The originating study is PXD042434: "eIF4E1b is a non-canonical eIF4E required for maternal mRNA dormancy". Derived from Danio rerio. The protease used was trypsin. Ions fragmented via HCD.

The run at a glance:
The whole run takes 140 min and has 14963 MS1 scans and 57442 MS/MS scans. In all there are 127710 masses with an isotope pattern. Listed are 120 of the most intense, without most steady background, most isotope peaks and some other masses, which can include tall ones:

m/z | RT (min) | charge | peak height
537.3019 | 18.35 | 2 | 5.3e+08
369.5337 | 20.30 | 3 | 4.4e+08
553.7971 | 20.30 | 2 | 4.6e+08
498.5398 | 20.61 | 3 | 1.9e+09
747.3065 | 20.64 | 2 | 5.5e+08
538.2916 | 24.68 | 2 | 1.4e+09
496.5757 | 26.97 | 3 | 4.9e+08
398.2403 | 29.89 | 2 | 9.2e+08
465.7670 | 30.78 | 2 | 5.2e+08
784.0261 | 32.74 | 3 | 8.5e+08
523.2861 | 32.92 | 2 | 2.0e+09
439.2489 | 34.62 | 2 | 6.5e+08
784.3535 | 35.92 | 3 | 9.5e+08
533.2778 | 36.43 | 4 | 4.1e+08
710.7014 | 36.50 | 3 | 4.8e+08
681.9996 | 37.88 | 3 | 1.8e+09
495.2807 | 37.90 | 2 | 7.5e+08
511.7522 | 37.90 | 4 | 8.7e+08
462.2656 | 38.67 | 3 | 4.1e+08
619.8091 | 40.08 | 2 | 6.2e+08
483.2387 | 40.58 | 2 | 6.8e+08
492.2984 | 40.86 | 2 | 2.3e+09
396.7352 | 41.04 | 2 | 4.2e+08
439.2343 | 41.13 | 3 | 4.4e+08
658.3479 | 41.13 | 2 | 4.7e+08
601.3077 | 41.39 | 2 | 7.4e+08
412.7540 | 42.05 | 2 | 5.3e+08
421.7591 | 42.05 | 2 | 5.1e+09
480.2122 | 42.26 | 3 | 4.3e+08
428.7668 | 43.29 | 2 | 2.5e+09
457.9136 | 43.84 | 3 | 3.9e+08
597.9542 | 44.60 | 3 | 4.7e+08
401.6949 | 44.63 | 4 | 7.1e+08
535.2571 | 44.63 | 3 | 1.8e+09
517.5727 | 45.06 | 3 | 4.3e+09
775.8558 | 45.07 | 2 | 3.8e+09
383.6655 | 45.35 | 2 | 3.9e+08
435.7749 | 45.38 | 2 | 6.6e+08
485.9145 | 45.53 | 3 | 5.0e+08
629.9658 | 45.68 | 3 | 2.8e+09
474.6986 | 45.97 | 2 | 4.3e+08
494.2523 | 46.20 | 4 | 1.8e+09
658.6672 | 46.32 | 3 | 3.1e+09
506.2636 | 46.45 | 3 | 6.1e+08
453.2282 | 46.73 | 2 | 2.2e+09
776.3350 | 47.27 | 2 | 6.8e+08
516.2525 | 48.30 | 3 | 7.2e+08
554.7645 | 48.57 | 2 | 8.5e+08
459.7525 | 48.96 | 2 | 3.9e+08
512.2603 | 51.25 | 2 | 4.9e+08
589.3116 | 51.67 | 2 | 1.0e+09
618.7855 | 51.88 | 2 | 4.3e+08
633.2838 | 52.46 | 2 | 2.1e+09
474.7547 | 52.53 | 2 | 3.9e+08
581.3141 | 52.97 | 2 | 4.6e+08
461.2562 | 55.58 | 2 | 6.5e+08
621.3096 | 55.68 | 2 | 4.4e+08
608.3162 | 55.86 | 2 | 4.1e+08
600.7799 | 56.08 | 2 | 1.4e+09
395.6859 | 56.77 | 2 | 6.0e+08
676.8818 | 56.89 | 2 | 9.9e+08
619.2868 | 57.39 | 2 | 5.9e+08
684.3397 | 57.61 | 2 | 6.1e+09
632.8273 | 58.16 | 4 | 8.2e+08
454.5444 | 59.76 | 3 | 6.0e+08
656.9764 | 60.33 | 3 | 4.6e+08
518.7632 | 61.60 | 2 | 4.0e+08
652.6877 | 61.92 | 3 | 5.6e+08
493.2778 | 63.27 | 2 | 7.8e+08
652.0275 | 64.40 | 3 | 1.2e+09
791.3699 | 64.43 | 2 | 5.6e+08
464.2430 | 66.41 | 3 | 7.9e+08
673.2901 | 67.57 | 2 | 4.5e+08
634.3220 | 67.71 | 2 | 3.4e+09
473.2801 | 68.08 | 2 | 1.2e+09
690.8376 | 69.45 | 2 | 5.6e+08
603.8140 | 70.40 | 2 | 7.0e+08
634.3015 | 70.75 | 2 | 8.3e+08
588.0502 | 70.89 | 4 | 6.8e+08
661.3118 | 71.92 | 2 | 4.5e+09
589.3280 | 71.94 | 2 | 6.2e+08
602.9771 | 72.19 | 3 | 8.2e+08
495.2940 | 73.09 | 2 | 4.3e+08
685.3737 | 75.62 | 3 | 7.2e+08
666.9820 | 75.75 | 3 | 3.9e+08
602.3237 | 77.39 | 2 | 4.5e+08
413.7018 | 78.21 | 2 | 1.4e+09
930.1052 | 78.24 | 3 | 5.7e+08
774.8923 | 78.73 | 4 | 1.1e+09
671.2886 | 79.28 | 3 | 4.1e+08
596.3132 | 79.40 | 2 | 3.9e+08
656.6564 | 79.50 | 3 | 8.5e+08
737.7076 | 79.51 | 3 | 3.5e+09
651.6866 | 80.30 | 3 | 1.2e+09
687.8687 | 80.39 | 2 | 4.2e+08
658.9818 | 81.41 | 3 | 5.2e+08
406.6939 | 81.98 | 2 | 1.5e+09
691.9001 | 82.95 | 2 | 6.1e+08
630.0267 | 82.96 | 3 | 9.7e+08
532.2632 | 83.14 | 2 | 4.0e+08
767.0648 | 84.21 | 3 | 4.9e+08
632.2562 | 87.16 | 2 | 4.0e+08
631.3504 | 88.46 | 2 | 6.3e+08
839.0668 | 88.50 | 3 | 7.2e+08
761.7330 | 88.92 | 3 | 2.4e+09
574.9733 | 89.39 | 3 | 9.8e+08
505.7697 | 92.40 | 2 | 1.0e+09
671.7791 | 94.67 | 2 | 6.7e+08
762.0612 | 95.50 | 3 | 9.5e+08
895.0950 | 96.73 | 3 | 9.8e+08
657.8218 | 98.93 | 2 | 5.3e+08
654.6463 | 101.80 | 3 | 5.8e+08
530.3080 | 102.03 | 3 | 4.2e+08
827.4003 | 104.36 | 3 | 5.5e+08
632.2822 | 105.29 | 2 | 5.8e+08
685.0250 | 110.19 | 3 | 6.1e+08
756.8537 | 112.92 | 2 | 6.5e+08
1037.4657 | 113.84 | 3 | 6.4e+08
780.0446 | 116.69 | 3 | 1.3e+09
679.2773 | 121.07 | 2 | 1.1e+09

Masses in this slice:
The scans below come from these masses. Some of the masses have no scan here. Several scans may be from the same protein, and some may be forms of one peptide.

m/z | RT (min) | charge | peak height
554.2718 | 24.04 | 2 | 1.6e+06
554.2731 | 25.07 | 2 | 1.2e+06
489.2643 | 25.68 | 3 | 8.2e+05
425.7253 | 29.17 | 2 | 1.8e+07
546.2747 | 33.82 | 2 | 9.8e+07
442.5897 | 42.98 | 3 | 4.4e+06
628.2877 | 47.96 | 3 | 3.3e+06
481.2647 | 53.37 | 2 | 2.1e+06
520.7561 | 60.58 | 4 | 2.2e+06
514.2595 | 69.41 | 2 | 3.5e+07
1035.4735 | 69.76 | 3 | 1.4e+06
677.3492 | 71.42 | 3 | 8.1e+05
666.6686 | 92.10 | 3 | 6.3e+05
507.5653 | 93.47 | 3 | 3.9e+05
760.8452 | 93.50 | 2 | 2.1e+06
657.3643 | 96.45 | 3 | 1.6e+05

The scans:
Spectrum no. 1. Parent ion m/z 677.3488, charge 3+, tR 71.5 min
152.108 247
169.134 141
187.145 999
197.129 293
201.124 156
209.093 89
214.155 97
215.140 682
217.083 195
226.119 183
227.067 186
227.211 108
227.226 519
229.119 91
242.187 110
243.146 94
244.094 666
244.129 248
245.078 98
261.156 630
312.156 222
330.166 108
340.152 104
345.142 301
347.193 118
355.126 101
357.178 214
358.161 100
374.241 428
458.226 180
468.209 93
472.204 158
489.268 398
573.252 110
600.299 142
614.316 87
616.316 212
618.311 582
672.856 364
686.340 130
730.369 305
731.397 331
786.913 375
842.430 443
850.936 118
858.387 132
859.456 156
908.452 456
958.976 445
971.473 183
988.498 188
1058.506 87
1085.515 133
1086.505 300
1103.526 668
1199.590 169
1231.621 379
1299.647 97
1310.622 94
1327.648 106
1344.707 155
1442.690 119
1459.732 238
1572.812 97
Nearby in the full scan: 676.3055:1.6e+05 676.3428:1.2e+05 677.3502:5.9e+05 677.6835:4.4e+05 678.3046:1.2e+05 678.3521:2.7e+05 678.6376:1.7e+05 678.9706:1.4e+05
Identified fragments: 187.145 -> a_2, 215.140 -> b_2, 1103.526 -> y_9, 244.094 -> int(DQ), 261.156 -> y_2, 618.311 -> y_5, 908.452 -> y_15++, 958.976 -> y_16++, 842.430 -> y_7-NH3, 374.241 -> y_3, 489.268 -> y_4, 1231.621 -> y_10, 786.913 -> y_13++, 672.856 -> y_11++, 731.397 -> y_6, 730.369 -> y_12++, 345.142 -> int(TDQ), 1086.505 -> y_9-NH3, 197.129 -> b_2-H2O, 244.129 -> y_2-NH3, 1459.732 -> y_12, 312.156 -> b_3-H2O, 357.178 -> int(DQL), 616.316 -> y_10++, 217.083 -> int(TD), 988.498 -> y_8, 227.067 -> int(DE-H2O), 971.473 -> y_8-NH3, 458.226 -> b_4, 472.204 -> int(DQLD), 201.124 -> int(LD-CO), 859.456 -> y_7, 1344.707 -> y_11, 600.299 -> y_5-H2O, 1085.515 -> y_9-H2O, 686.340 -> b_6, 850.936 -> y_14++, 242.187 -> int(LK), 330.166 -> b_3, 340.152 -> int(IED-H2O), 358.161 -> int(IED), 245.078 -> int(DE), 1572.812 -> y_13, 1299.647 -> b_11, 243.146 -> y_2-H2O, 229.119 -> int(LD)
Best match: LTDQLDLKDEQIEDLNK
Match probability: 99%
Other possibilities: none found

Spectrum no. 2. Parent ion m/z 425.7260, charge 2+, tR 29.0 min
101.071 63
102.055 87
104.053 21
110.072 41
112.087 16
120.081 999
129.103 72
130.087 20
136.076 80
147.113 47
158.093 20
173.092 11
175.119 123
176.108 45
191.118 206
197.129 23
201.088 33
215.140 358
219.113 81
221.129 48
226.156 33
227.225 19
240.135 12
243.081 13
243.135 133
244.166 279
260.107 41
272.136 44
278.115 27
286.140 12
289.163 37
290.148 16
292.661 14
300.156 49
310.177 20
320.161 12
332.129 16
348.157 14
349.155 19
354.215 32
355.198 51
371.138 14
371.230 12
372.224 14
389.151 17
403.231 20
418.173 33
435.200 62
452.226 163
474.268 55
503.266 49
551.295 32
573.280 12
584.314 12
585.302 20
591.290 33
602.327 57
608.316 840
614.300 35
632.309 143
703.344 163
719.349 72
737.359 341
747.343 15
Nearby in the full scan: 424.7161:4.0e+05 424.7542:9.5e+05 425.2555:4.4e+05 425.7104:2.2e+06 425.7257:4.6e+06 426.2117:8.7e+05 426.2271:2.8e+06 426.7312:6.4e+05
Identified fragments: 608.316 -> y_5, 215.140 -> a_2, 737.359 -> y_6, 452.226 -> y_3, 243.135 -> b_2, 175.119 -> y_1, 102.055 -> imm. E, 136.076 -> imm. Y, 719.349 -> y_6-H2O, 435.200 -> y_3-NH3, 300.156 -> b_3, 272.136 -> y_2-NH3, 289.163 -> y_2, 591.290 -> y_5-NH3, 551.295 -> y_4, 278.115 -> int(YN), 158.093 -> y_1-NH3, 112.087 -> imm. R-NH3, 286.140 -> int(EGV), 320.161 -> int(GVY)
Best match: LEGVYNR
Match probability: 99%
Other possibilities: none found
Likely also present: FAEMQPK [z=2] - 147.113 -> y_1, 219.113 -> b_2, 244.166 -> y_2, 348.157 -> b_3, 372.224 -> y_3, 503.266 -> y_4, 632.309 -> y_5, 703.344 -> y_6

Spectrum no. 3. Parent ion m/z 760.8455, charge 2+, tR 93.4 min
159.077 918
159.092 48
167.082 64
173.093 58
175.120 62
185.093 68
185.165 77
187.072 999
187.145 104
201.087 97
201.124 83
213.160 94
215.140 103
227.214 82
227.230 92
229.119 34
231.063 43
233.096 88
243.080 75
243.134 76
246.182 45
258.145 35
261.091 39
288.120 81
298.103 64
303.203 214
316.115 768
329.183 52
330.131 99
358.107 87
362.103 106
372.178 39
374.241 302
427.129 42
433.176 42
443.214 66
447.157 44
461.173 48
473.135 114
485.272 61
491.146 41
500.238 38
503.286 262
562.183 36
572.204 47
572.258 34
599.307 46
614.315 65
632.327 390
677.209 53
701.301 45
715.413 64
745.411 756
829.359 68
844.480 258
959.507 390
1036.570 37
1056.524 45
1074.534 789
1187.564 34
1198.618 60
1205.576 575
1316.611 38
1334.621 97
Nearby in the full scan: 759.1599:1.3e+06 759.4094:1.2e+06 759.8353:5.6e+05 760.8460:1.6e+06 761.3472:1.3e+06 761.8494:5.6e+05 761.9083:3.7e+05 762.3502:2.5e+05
Identified fragments: 187.072 -> b_2, 159.077 -> a_2, 1074.534 -> y_10, 316.115 -> b_3, 745.411 -> y_7, 1205.576 -> y_11, 632.327 -> y_6, 959.507 -> y_9, 374.241 -> y_4, 503.286 -> y_5, 844.480 -> y_8, 303.203 -> y_3, 362.103 -> int(MDD), 215.140 -> int(LE-CO), 330.131 -> int(DDV), 1334.621 -> y_12, 201.087 -> int(AE), 213.160 -> int(VL), 233.096 -> int(EM-CO), 288.120 -> a_3, 185.165 -> int(VL-CO), 243.134 -> int(LE), 243.080 -> int(EM-H2O), 443.214 -> int(DDVL), 614.315 -> y_6-H2O, 298.103 -> b_3-H2O, 485.272 -> y_5-H2O, 173.093 -> int(AE-CO), 677.209 -> b_6, 461.173 -> int(MDDV), 246.182 -> y_2, 1056.524 -> y_10-H2O, 447.157 -> b_4, 231.063 -> int(DD), 491.146 -> int(EMDD), 261.091 -> int(EM), 372.178 -> int(LEE), 1316.611 -> y_12-H2O, 562.183 -> b_5, 1187.564 -> y_11-H2O
Best match: DAEMDDVLEEAGVK
Match probability: 99%
Other possibilities: none found

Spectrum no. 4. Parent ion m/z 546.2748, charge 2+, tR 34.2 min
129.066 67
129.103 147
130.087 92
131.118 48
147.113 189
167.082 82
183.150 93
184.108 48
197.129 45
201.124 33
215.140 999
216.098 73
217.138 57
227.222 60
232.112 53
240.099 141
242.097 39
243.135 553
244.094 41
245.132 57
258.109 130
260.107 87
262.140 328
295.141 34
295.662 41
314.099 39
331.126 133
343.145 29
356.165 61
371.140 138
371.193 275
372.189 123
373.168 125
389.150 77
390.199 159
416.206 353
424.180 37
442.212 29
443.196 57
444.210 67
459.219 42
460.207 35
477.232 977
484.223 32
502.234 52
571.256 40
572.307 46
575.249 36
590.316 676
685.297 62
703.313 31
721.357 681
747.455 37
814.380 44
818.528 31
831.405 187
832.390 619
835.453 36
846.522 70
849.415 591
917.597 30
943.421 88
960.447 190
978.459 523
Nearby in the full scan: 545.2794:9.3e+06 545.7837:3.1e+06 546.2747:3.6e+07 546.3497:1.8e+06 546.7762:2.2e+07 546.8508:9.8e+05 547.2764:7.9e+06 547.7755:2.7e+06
Identified fragments: 215.140 -> a_2, 477.232 -> y_4, 721.357 -> y_6, 590.316 -> y_5, 832.390 -> y_7-NH3, 849.415 -> y_7, 243.135 -> b_2, 978.459 -> y_8, 416.206 -> y_7-H2O++, 262.140 -> y_2, 371.193 -> b_3, 960.447 -> y_8-H2O, 147.113 -> y_1, 831.405 -> y_7-H2O, 390.199 -> y_3, 129.103 -> y_1-H2O, 240.099 -> int(EQ-H2O), 371.140 -> int(EQM-H2O), 331.126 -> int(SQD), 258.109 -> int(EQ), 373.168 -> y_3-NH3, 372.189 -> y_3-H2O, 130.087 -> y_1-NH3, 260.107 -> int(QM), 389.150 -> int(EQM), 216.098 -> int(SQ), 444.210 -> int(ISQD), 245.132 -> int(MI), 217.138 -> int(MI-CO), 232.112 -> int(QM-CO), 502.234 -> b_4, 572.307 -> y_5-H2O, 459.219 -> y_4-H2O, 244.094 -> int(QD), 295.662 -> y_5++, 460.207 -> y_4-NH3, 201.124 -> int(IS), 484.223 -> b_4-H2O
Best match: IEQMISQDK
Match probability: 40%
Other possibilities: IEQMISDQK - 30%
Two adjacent residues could be the other way round.

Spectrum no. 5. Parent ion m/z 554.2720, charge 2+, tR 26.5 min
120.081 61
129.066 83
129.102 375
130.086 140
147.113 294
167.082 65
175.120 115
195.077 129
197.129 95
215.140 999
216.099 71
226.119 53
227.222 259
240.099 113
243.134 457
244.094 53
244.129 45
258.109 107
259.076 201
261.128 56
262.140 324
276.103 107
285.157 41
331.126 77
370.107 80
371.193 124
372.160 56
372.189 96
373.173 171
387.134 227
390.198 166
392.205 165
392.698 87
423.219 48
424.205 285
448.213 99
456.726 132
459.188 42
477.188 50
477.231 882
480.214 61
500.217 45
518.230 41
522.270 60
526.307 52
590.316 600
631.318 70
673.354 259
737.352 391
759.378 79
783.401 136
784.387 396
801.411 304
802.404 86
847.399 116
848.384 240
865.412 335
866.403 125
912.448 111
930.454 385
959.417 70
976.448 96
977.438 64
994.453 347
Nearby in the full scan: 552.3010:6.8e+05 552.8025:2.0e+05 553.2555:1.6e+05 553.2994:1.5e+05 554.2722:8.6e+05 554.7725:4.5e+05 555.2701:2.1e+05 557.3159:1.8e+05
Identified fragments: 215.140 -> a_2, 477.231 -> y_4, 590.316 -> y_5, 243.134 -> b_2, 737.352 -> y_6, 930.454 -> y_8-CH4SO, 129.102 -> y_1-H2O, 994.453 -> y_8, 865.412 -> y_7, 262.140 -> y_2, 801.411 -> y_7-CH4SO, 147.113 -> y_1, 424.205 -> y_7-H2O++, 673.354 -> y_6-CH4SO, 848.384 -> y_7-NH3, 373.173 -> y_3-NH3, 390.198 -> y_3, 130.086 -> y_1-NH3, 371.193 -> b_3, 847.399 -> y_7-H2O, 240.099 -> int(EQ-H2O), 276.103 -> int(QM(+15.99)), 258.109 -> int(EQ), 976.448 -> y_8-H2O, 372.189 -> y_3-H2O, 331.126 -> int(SQD), 216.099 -> int(SQ), 631.318 -> b_5, 522.270 -> parent-CH4SO++, 261.128 -> int(M(+15.99)I), 244.094 -> int(QD), 500.217 -> b_4-H2O, 244.129 -> y_2-H2O, 518.230 -> b_4
Best match: IEQM(+15.99)ISQDK
Match probability: 60%
Other possibilities: IEQM(+15.99)ISDQK - 15%
Two adjacent residues could be the other way round.

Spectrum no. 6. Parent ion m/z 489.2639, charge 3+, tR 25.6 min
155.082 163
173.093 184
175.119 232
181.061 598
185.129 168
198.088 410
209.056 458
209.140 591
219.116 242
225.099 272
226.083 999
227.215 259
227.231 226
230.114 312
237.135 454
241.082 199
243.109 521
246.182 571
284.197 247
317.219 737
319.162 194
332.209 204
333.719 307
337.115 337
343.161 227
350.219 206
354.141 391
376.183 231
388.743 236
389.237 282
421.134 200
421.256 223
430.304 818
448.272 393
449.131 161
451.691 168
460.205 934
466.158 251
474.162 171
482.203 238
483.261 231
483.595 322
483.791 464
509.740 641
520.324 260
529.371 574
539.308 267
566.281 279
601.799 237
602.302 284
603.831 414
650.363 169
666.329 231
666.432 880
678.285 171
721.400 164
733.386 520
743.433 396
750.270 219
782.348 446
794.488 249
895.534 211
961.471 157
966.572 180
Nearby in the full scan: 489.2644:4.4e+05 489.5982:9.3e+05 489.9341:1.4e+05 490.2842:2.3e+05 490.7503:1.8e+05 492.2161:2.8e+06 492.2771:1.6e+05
Identified fragments: 226.083 -> b_2-NH3, 460.205 -> b_8-H2O++, 666.432 -> y_6, 430.304 -> y_4, 317.219 -> y_3, 509.740 -> b_9-H2O++, 209.140 -> int(HV-CO), 529.371 -> y_5, 246.182 -> y_2, 243.109 -> b_2, 483.791 -> y_9++, 237.135 -> int(HV), 782.348 -> b_7-H2O, 603.831 -> y_11-NH3++, 448.272 -> y_8++, 354.141 -> b_3-NH3, 483.595 -> parent-NH3+++, 230.114 -> int(TQ), 333.719 -> y_6++, 602.302 -> b_11-H2O++ isotope, 389.237 -> y_7-NH3++, 566.281 -> b_10-H2O++, 225.099 -> b_2-H2O, 539.308 -> y_10-H2O++, 794.488 -> y_7, 284.197 -> int(VIA), 482.203 -> b_4-H2O, 601.799 -> b_11-H2O++, 483.261 -> parent-H2O+++, 421.256 -> int(HVIA), 895.534 -> y_8, 350.219 -> int(HVI), 173.093 -> int(AT), 966.572 -> y_9, 185.129 -> int(IA), 155.082 -> int(AT-H2O)
Best match: QNQEATQHVIAVK
Match probability: 99%
Other possibilities: none found

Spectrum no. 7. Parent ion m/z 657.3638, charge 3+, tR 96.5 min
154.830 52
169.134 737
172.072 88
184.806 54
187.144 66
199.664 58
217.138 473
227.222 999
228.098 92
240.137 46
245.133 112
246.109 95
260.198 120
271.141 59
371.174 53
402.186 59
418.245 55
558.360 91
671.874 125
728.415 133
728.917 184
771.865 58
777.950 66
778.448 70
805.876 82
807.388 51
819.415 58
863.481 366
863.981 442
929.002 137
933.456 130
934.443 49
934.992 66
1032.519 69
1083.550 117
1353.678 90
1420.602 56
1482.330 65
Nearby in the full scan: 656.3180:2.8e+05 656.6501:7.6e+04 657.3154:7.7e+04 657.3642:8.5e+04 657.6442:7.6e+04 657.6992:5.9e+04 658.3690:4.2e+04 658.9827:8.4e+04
Identified fragments: 217.138 -> a_2, 863.981 -> y_16++ isotope, 863.481 -> y_16++, 728.917 -> y_13++ isotope, 929.002 -> y_17++, 728.415 -> y_13++, 671.874 -> y_12++, 260.198 -> y_2, 245.133 -> b_2, 558.360 -> y_5, 778.448 -> y_14++ isotope, 777.950 -> y_14++, 187.144 -> y_3++, 271.141 -> int(GNV)
Best match: LMGNVLGLDRDEVGQLLK
Match probability: 90%
Other possibilities: none found

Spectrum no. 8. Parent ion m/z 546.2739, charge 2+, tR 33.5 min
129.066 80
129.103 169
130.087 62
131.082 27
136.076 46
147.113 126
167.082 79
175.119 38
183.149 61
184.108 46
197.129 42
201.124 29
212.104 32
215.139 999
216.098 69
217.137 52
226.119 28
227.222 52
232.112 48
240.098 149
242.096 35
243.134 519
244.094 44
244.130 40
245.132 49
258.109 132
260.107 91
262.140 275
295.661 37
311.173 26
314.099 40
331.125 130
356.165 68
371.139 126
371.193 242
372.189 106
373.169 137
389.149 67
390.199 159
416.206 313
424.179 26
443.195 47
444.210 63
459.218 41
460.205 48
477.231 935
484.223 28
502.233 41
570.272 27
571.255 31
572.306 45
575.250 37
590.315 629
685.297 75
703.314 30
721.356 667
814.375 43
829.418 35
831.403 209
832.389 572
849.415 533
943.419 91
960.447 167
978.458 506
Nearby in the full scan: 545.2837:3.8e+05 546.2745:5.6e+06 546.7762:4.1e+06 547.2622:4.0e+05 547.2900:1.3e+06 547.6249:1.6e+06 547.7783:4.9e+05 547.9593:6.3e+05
Identified fragments: 215.139 -> a_2, 477.231 -> y_4, 721.356 -> y_6, 590.315 -> y_5, 832.389 -> y_7-NH3, 849.415 -> y_7, 243.134 -> b_2, 978.458 -> y_8, 416.206 -> y_7-H2O++, 262.140 -> y_2, 371.193 -> b_3, 831.403 -> y_7-H2O, 129.103 -> y_1-H2O, 960.447 -> y_8-H2O, 390.199 -> y_3, 240.098 -> int(EQ-H2O), 373.169 -> y_3-NH3, 258.109 -> int(EQ), 331.125 -> int(SQD), 147.113 -> y_1, 371.139 -> int(EQM-H2O), 372.189 -> y_3-H2O, 260.107 -> int(QM), 216.098 -> int(SQ), 389.149 -> int(EQM), 444.210 -> int(ISQD), 130.087 -> y_1-NH3, 217.137 -> int(MI-CO), 245.132 -> int(MI), 460.205 -> y_4-NH3, 232.112 -> int(QM-CO), 572.306 -> y_5-H2O, 244.094 -> int(QD), 459.218 -> y_4-H2O, 502.233 -> b_4, 244.130 -> y_2-H2O, 295.661 -> y_5++, 201.124 -> int(IS), 484.223 -> b_4-H2O
Best match: IEQMISQDK
Match probability: 70%
Other possibilities: IEQMISDQK - 5%
Two adjacent residues could be the other way round.

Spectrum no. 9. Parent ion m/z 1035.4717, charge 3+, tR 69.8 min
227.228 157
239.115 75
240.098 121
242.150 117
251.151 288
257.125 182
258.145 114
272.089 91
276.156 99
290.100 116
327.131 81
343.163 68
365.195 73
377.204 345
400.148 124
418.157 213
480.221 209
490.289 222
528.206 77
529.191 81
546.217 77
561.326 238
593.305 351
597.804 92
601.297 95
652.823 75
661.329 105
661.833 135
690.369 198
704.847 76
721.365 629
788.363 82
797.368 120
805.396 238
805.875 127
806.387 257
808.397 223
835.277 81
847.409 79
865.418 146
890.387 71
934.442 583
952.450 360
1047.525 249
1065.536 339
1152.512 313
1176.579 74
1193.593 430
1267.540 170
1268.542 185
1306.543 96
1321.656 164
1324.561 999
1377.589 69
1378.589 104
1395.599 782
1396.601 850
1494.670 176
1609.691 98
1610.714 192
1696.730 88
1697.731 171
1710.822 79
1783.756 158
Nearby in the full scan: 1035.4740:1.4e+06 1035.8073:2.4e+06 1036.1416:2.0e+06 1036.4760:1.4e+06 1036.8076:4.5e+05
Identified fragments: 1324.561 -> y_12, 1396.601 -> y_13 isotope, 1395.599 -> y_13, 721.365 -> b_6, 934.442 -> y_8, 1193.593 -> b_11, 952.450 -> b_9, 593.305 -> b_5, 377.204 -> y_3, 1065.536 -> b_10, 1152.512 -> y_10, 251.151 -> b_2, 1047.525 -> b_10-H2O, 805.396 -> y_7, 561.326 -> y_5, 808.397 -> b_7, 490.289 -> y_4, 418.157 -> int(QSSD), 480.221 -> b_4, 690.369 -> y_6, 1268.542 -> y_11 isotope, 257.125 -> int(QQ), 1494.670 -> y_14, 1697.731 -> y_16 isotope, 1267.540 -> y_11, 1321.656 -> b_12, 1783.756 -> y_17, 865.418 -> b_8, 661.833 -> b_12++ isotope, 805.875 -> b_15++, 797.368 -> b_15-NH3++, 242.150 -> int(LQ), 290.100 -> int(SSD), 258.145 -> y_2-H2O, 661.329 -> b_12++, 1378.589 -> y_13-H2O isotope, 276.156 -> y_2, 1609.691 -> y_15, 1306.543 -> y_12-H2O, 272.089 -> int(SSD-H2O), 1696.730 -> y_16, 788.363 -> y_7-NH3, 847.409 -> b_8-H2O, 704.847 -> b_13++, 652.823 -> b_12-NH3++, 365.195 -> b_3, 1377.589 -> y_13-H2O, 343.163 -> int(NDL)
Best match: LHNDLQSGSLQQSSDVAGDSMEDEALTEK
Match probability: 99%
Other possibilities: none found

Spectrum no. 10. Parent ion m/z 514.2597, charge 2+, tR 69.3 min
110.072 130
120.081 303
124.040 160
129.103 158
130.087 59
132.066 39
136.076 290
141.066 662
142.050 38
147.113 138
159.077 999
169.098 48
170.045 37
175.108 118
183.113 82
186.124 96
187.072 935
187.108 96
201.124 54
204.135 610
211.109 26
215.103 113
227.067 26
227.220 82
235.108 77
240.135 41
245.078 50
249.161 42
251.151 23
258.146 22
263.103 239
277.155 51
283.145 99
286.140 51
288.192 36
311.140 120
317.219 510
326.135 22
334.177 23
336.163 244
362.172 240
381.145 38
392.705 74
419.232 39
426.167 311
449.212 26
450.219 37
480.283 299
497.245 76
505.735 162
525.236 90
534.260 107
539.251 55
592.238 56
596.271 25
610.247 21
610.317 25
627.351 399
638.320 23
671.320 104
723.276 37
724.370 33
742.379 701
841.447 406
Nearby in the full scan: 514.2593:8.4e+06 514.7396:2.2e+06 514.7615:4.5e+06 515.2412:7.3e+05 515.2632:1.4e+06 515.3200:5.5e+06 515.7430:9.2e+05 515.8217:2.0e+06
Identified fragments: 159.077 -> a_2, 187.072 -> b_2, 742.379 -> y_6, 204.135 -> y_2, 317.219 -> y_3, 841.447 -> y_7, 627.351 -> y_5, 426.167 -> int(DFY), 120.081 -> imm. F, 480.283 -> y_4, 136.076 -> imm. Y, 362.172 -> int(VDF), 263.103 -> int(DF), 129.103 -> y_1-H2O, 147.113 -> y_1, 311.140 -> int(FY), 215.103 -> int(VD), 283.145 -> int(FY-CO), 187.108 -> y_2-NH3, 186.124 -> y_2-H2O, 525.236 -> int(VDFY), 235.108 -> int(DF-CO), 130.087 -> y_1-NH3, 539.251 -> int(DFYL), 277.155 -> int(YL), 286.140 -> b_3, 249.161 -> int(YL-CO), 724.370 -> y_6-H2O, 334.177 -> int(YLG), 258.146 -> a_3
Best match: GEVDFYLGK
Match probability: 99%
Other possibilities: none found

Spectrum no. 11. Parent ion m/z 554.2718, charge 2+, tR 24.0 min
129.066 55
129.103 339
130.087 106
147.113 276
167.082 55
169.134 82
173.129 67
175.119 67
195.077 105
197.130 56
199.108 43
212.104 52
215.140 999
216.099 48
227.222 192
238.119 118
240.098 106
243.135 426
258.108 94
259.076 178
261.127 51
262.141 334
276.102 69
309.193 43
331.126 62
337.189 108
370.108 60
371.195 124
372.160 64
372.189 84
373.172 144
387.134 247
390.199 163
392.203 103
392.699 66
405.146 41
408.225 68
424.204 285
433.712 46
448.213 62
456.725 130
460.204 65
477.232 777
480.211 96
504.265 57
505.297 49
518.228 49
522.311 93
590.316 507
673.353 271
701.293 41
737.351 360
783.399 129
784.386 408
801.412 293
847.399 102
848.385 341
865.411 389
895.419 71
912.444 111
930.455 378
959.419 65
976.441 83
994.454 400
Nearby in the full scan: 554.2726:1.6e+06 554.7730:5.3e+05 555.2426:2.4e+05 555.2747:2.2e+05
Identified fragments: 215.140 -> a_2, 477.232 -> y_4, 590.316 -> y_5, 243.135 -> b_2, 994.454 -> y_8, 865.411 -> y_7, 930.455 -> y_8-CH4SO, 737.351 -> y_6, 848.385 -> y_7-NH3, 129.103 -> y_1-H2O, 262.141 -> y_2, 801.412 -> y_7-CH4SO, 424.204 -> y_7-H2O++, 147.113 -> y_1, 673.353 -> y_6-CH4SO, 387.134 -> int(EQM(+15.99)-H2O), 390.199 -> y_3, 373.172 -> y_3-NH3, 371.195 -> b_3, 130.087 -> y_1-NH3, 240.098 -> int(EQ-H2O), 847.399 -> y_7-H2O, 258.108 -> int(EQ), 372.189 -> y_3-H2O, 976.441 -> y_8-H2O, 276.102 -> int(QM(+15.99)), 460.204 -> y_4-NH3, 331.126 -> int(SQD), 261.127 -> int(M(+15.99)I), 518.228 -> b_4, 216.099 -> int(SQ), 405.146 -> int(EQM(+15.99))
Best match: IEQM(+15.99)ISQDK
Match probability: 40%
Other possibilities: IEQM(+15.99)ISDQK - 30%
Two adjacent residues could be the other way round.

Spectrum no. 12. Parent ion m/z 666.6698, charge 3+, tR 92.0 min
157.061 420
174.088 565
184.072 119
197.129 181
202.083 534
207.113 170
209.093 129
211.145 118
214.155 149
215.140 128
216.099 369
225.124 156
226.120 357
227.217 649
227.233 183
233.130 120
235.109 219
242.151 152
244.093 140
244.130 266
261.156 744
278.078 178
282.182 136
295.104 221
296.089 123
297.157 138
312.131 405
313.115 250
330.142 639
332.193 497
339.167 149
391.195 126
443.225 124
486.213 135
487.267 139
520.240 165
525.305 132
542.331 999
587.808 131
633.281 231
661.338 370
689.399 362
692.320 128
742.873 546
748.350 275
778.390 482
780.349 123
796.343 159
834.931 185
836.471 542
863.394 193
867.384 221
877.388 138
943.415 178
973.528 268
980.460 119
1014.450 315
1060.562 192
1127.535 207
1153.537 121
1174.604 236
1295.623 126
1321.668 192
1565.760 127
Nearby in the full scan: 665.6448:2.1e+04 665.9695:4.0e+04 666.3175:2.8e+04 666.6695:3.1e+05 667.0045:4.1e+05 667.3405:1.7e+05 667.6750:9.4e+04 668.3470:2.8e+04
Identified fragments: 542.331 -> y_5, 261.156 -> y_2, 330.142 -> b_3, 174.088 -> a_2, 742.873 -> y_12++, 836.471 -> y_7, 202.083 -> b_2, 332.193 -> y_3, 778.390 -> y_13++, 312.131 -> b_3-H2O, 661.338 -> y_11++, 216.099 -> int(SQ), 689.399 -> y_6, 973.528 -> y_8, 244.130 -> y_2-NH3, 313.115 -> b_3-NH3, 1174.604 -> y_10, 235.109 -> int(AY), 1060.562 -> y_9, 1321.668 -> y_11, 834.931 -> y_14++, 207.113 -> int(AY-CO), 242.151 -> int(QL), 214.155 -> int(QL-CO), 487.267 -> y_8++, 282.182 -> int(PLA), 486.213 -> int(FNSH), 525.305 -> y_5-NH3, 587.808 -> y_10++, 443.225 -> b_4, 184.072 -> b_2-H2O, 211.145 -> int(PL)
Best match: NSQLAYFNSHFFPLANK
Match probability: 99%
Other possibilities: none found

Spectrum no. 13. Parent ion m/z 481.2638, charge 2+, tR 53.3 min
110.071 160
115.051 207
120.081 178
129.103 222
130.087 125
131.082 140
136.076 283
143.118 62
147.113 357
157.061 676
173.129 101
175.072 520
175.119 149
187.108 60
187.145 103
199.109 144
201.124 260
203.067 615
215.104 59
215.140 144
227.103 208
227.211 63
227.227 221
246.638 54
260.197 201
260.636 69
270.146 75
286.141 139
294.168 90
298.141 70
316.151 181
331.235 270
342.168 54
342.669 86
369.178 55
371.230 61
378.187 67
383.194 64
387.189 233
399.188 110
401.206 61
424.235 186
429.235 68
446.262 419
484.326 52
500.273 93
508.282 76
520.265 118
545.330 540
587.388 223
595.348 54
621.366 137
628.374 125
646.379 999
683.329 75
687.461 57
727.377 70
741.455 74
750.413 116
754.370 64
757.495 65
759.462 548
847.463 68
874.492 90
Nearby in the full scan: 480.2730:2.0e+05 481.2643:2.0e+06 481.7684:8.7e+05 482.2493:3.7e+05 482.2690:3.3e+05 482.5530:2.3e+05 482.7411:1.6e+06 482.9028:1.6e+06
Identified fragments: 646.379 -> y_6, 203.067 -> b_2, 759.462 -> y_7, 545.330 -> y_5, 175.072 -> a_2, 446.262 -> y_4, 147.113 -> y_1, 331.235 -> y_3, 201.124 -> int(TV), 387.189 -> int(TVDA), 129.103 -> y_1-H2O, 260.197 -> y_2, 316.151 -> b_3, 215.140 -> int(LT), 286.141 -> int(VDA), 130.087 -> y_1-NH3, 628.374 -> y_6-H2O, 399.188 -> b_4-H2O, 187.145 -> int(LT-CO), 173.129 -> int(TV-CO), 874.492 -> y_8, 741.455 -> y_7-H2O, 298.141 -> b_3-H2O, 429.235 -> y_4-NH3, 371.230 -> y_7-H2O++, 187.108 -> int(VD-CO), 215.104 -> int(VD)
Best match: SDLTVDALK
Match probability: 99%
Other possibilities: none found

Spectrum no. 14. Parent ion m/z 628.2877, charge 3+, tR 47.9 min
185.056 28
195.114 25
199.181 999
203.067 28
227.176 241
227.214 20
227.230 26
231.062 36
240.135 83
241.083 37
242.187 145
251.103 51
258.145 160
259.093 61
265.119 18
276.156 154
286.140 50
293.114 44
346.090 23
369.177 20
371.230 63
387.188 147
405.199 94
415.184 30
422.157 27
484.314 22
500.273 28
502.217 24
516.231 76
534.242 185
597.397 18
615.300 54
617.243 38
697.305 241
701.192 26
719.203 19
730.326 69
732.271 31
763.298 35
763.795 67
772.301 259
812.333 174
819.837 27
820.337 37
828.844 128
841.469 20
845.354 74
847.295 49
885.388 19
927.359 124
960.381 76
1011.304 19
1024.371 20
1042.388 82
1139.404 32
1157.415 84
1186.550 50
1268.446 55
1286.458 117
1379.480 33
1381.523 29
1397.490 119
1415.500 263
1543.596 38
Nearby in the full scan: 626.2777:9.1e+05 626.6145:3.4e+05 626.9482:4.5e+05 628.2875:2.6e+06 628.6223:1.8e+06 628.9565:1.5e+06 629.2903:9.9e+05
Identified fragments: 199.181 -> a_2, 1415.500 -> y_11, 772.301 -> y_12++, 227.176 -> b_2, 697.305 -> y_5, 534.242 -> y_4, 812.333 -> y_6, 258.145 -> y_2-H2O, 276.156 -> y_2, 387.188 -> y_3-H2O, 242.187 -> int(IK), 828.844 -> y_13++, 927.359 -> y_7, 1397.490 -> y_11-H2O, 1286.458 -> y_10, 405.199 -> y_3, 1157.415 -> y_9, 1042.388 -> y_8, 516.231 -> y_4-H2O, 763.795 -> y_12-NH3++, 371.230 -> int(IKE), 259.093 -> int(EE), 1268.446 -> y_10-H2O, 1186.550 -> b_10, 293.114 -> int(YE), 1543.596 -> y_12, 241.083 -> int(EE-H2O), 820.337 -> y_13-NH3++, 231.062 -> int(DD), 763.298 -> y_12-H2O++, 1139.404 -> y_9-H2O, 500.273 -> int(IKEE), 203.067 -> int(DD-CO), 819.837 -> y_13-H2O++, 422.157 -> int(YEE), 502.217 -> int(KEED), 346.090 -> int(DDD), 484.314 -> int(IIKE), 1024.371 -> y_8-H2O, 841.469 -> b_7, 885.388 -> y_14++, 597.397 -> b_5, 265.119 -> int(YE-CO)
Best match: LIIKEEDDDDYEEEK
Match probability: 99%
Other possibilities: none found

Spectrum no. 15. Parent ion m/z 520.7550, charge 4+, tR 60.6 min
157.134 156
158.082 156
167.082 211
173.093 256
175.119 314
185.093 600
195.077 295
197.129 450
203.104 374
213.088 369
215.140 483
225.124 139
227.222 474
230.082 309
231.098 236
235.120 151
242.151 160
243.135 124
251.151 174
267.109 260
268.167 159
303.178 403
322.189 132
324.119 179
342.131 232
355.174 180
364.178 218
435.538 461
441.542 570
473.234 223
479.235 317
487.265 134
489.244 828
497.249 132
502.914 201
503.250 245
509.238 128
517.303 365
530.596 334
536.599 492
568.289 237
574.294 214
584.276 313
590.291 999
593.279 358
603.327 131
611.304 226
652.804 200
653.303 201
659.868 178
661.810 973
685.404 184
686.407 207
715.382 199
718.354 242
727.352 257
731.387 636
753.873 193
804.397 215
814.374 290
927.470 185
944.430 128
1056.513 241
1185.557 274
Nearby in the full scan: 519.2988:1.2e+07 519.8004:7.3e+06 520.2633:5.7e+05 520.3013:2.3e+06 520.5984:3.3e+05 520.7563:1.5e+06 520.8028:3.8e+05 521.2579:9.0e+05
Identified fragments: 590.291 -> y_5, 661.810 -> y_11++, 489.244 -> y_4, 441.542 -> y_11+++, 536.599 -> y_14+++, 215.140 -> int(LT), 197.129 -> int(LT-H2O), 303.178 -> y_2, 203.104 -> a_2, 213.088 -> b_2-H2O, 593.279 -> y_10++, 479.235 -> y_12+++, 175.119 -> y_1, 584.276 -> y_10-H2O++, 814.374 -> y_7, 1185.557 -> y_10, 267.109 -> int(HE), 727.352 -> y_6, 173.093 -> int(TA), 503.250 -> y_13+++ isotope, 718.354 -> y_12++, 1056.513 -> y_9, 231.098 -> b_2, 342.131 -> b_3-H2O, 364.178 -> y_6++, 804.397 -> y_14++, 574.294 -> y_15+++, 653.303 -> y_11-NH3++, 502.914 -> y_13+++, 652.804 -> y_11-H2O++, 753.873 -> y_13++, 927.470 -> y_8, 355.174 -> y_6-H2O++, 251.151 -> int(LH), 225.124 -> int(EL-H2O), 322.189 -> int(ALH), 509.238 -> int(LHEE), 243.135 -> int(EL)
Best match: ETELTALHEELSHTGEQR
Match probability: 99%
Other possibilities: none found

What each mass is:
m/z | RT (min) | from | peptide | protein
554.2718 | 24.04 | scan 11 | IEQM(+15.99)ISQDK (only a guess) | -
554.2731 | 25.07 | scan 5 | IEQM(+15.99)ISQDK (uncertain) | -
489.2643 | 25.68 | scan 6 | QNQEATQHVIAVK | trip11
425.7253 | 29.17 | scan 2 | LEGVYNR | rpl35a
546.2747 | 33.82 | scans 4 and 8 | IEQMISQDK (uncertain) | -
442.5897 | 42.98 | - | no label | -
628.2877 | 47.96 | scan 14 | LIIKEEDDDDYEEEK | rrp12
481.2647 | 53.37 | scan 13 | SDLTVDALK | rrp12
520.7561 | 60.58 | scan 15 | ETELTALHEELSHTGEQR | trip11
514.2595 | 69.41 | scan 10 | GEVDFYLGK | rpl35a
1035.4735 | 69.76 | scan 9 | LHNDLQSGSLQQSSDVAGDSMEDEALTEK | rrp12
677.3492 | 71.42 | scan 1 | LTDQLDLKDEQIEDLNK | trip11
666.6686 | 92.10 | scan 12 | NSQLAYFNSHFFPLANK | rrp12
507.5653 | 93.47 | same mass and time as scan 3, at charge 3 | DAEMDDVLEEAGVK | rrp12
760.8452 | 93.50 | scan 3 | DAEMDDVLEEAGVK | rrp12
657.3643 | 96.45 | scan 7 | LMGNVLGLDRDEVGQLLK | trip11

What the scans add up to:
- Scans 1, 6, 7 and 15: 4 peptides of Thyroid hormone receptor interactor 11 (trip11, A0A8M1P007). These scans cover residues 513-525, 620-637, 1740-1756 and 1809-1826 of its 1984 residues.
- Scans 2 and 10: 2 peptides of Large ribosomal subunit protein eL33 (rpl35a, Q6DGM0). These scans cover residues 30-45 of its 110 residues.
- Scans 3, 9, 12, 13 and 14: 5 peptides of RRP12-like protein (rrp12, Q4KMF4). These scans cover residues 49-86, 577-593, 1144-1158 and 1161-1174 of its 1283 residues.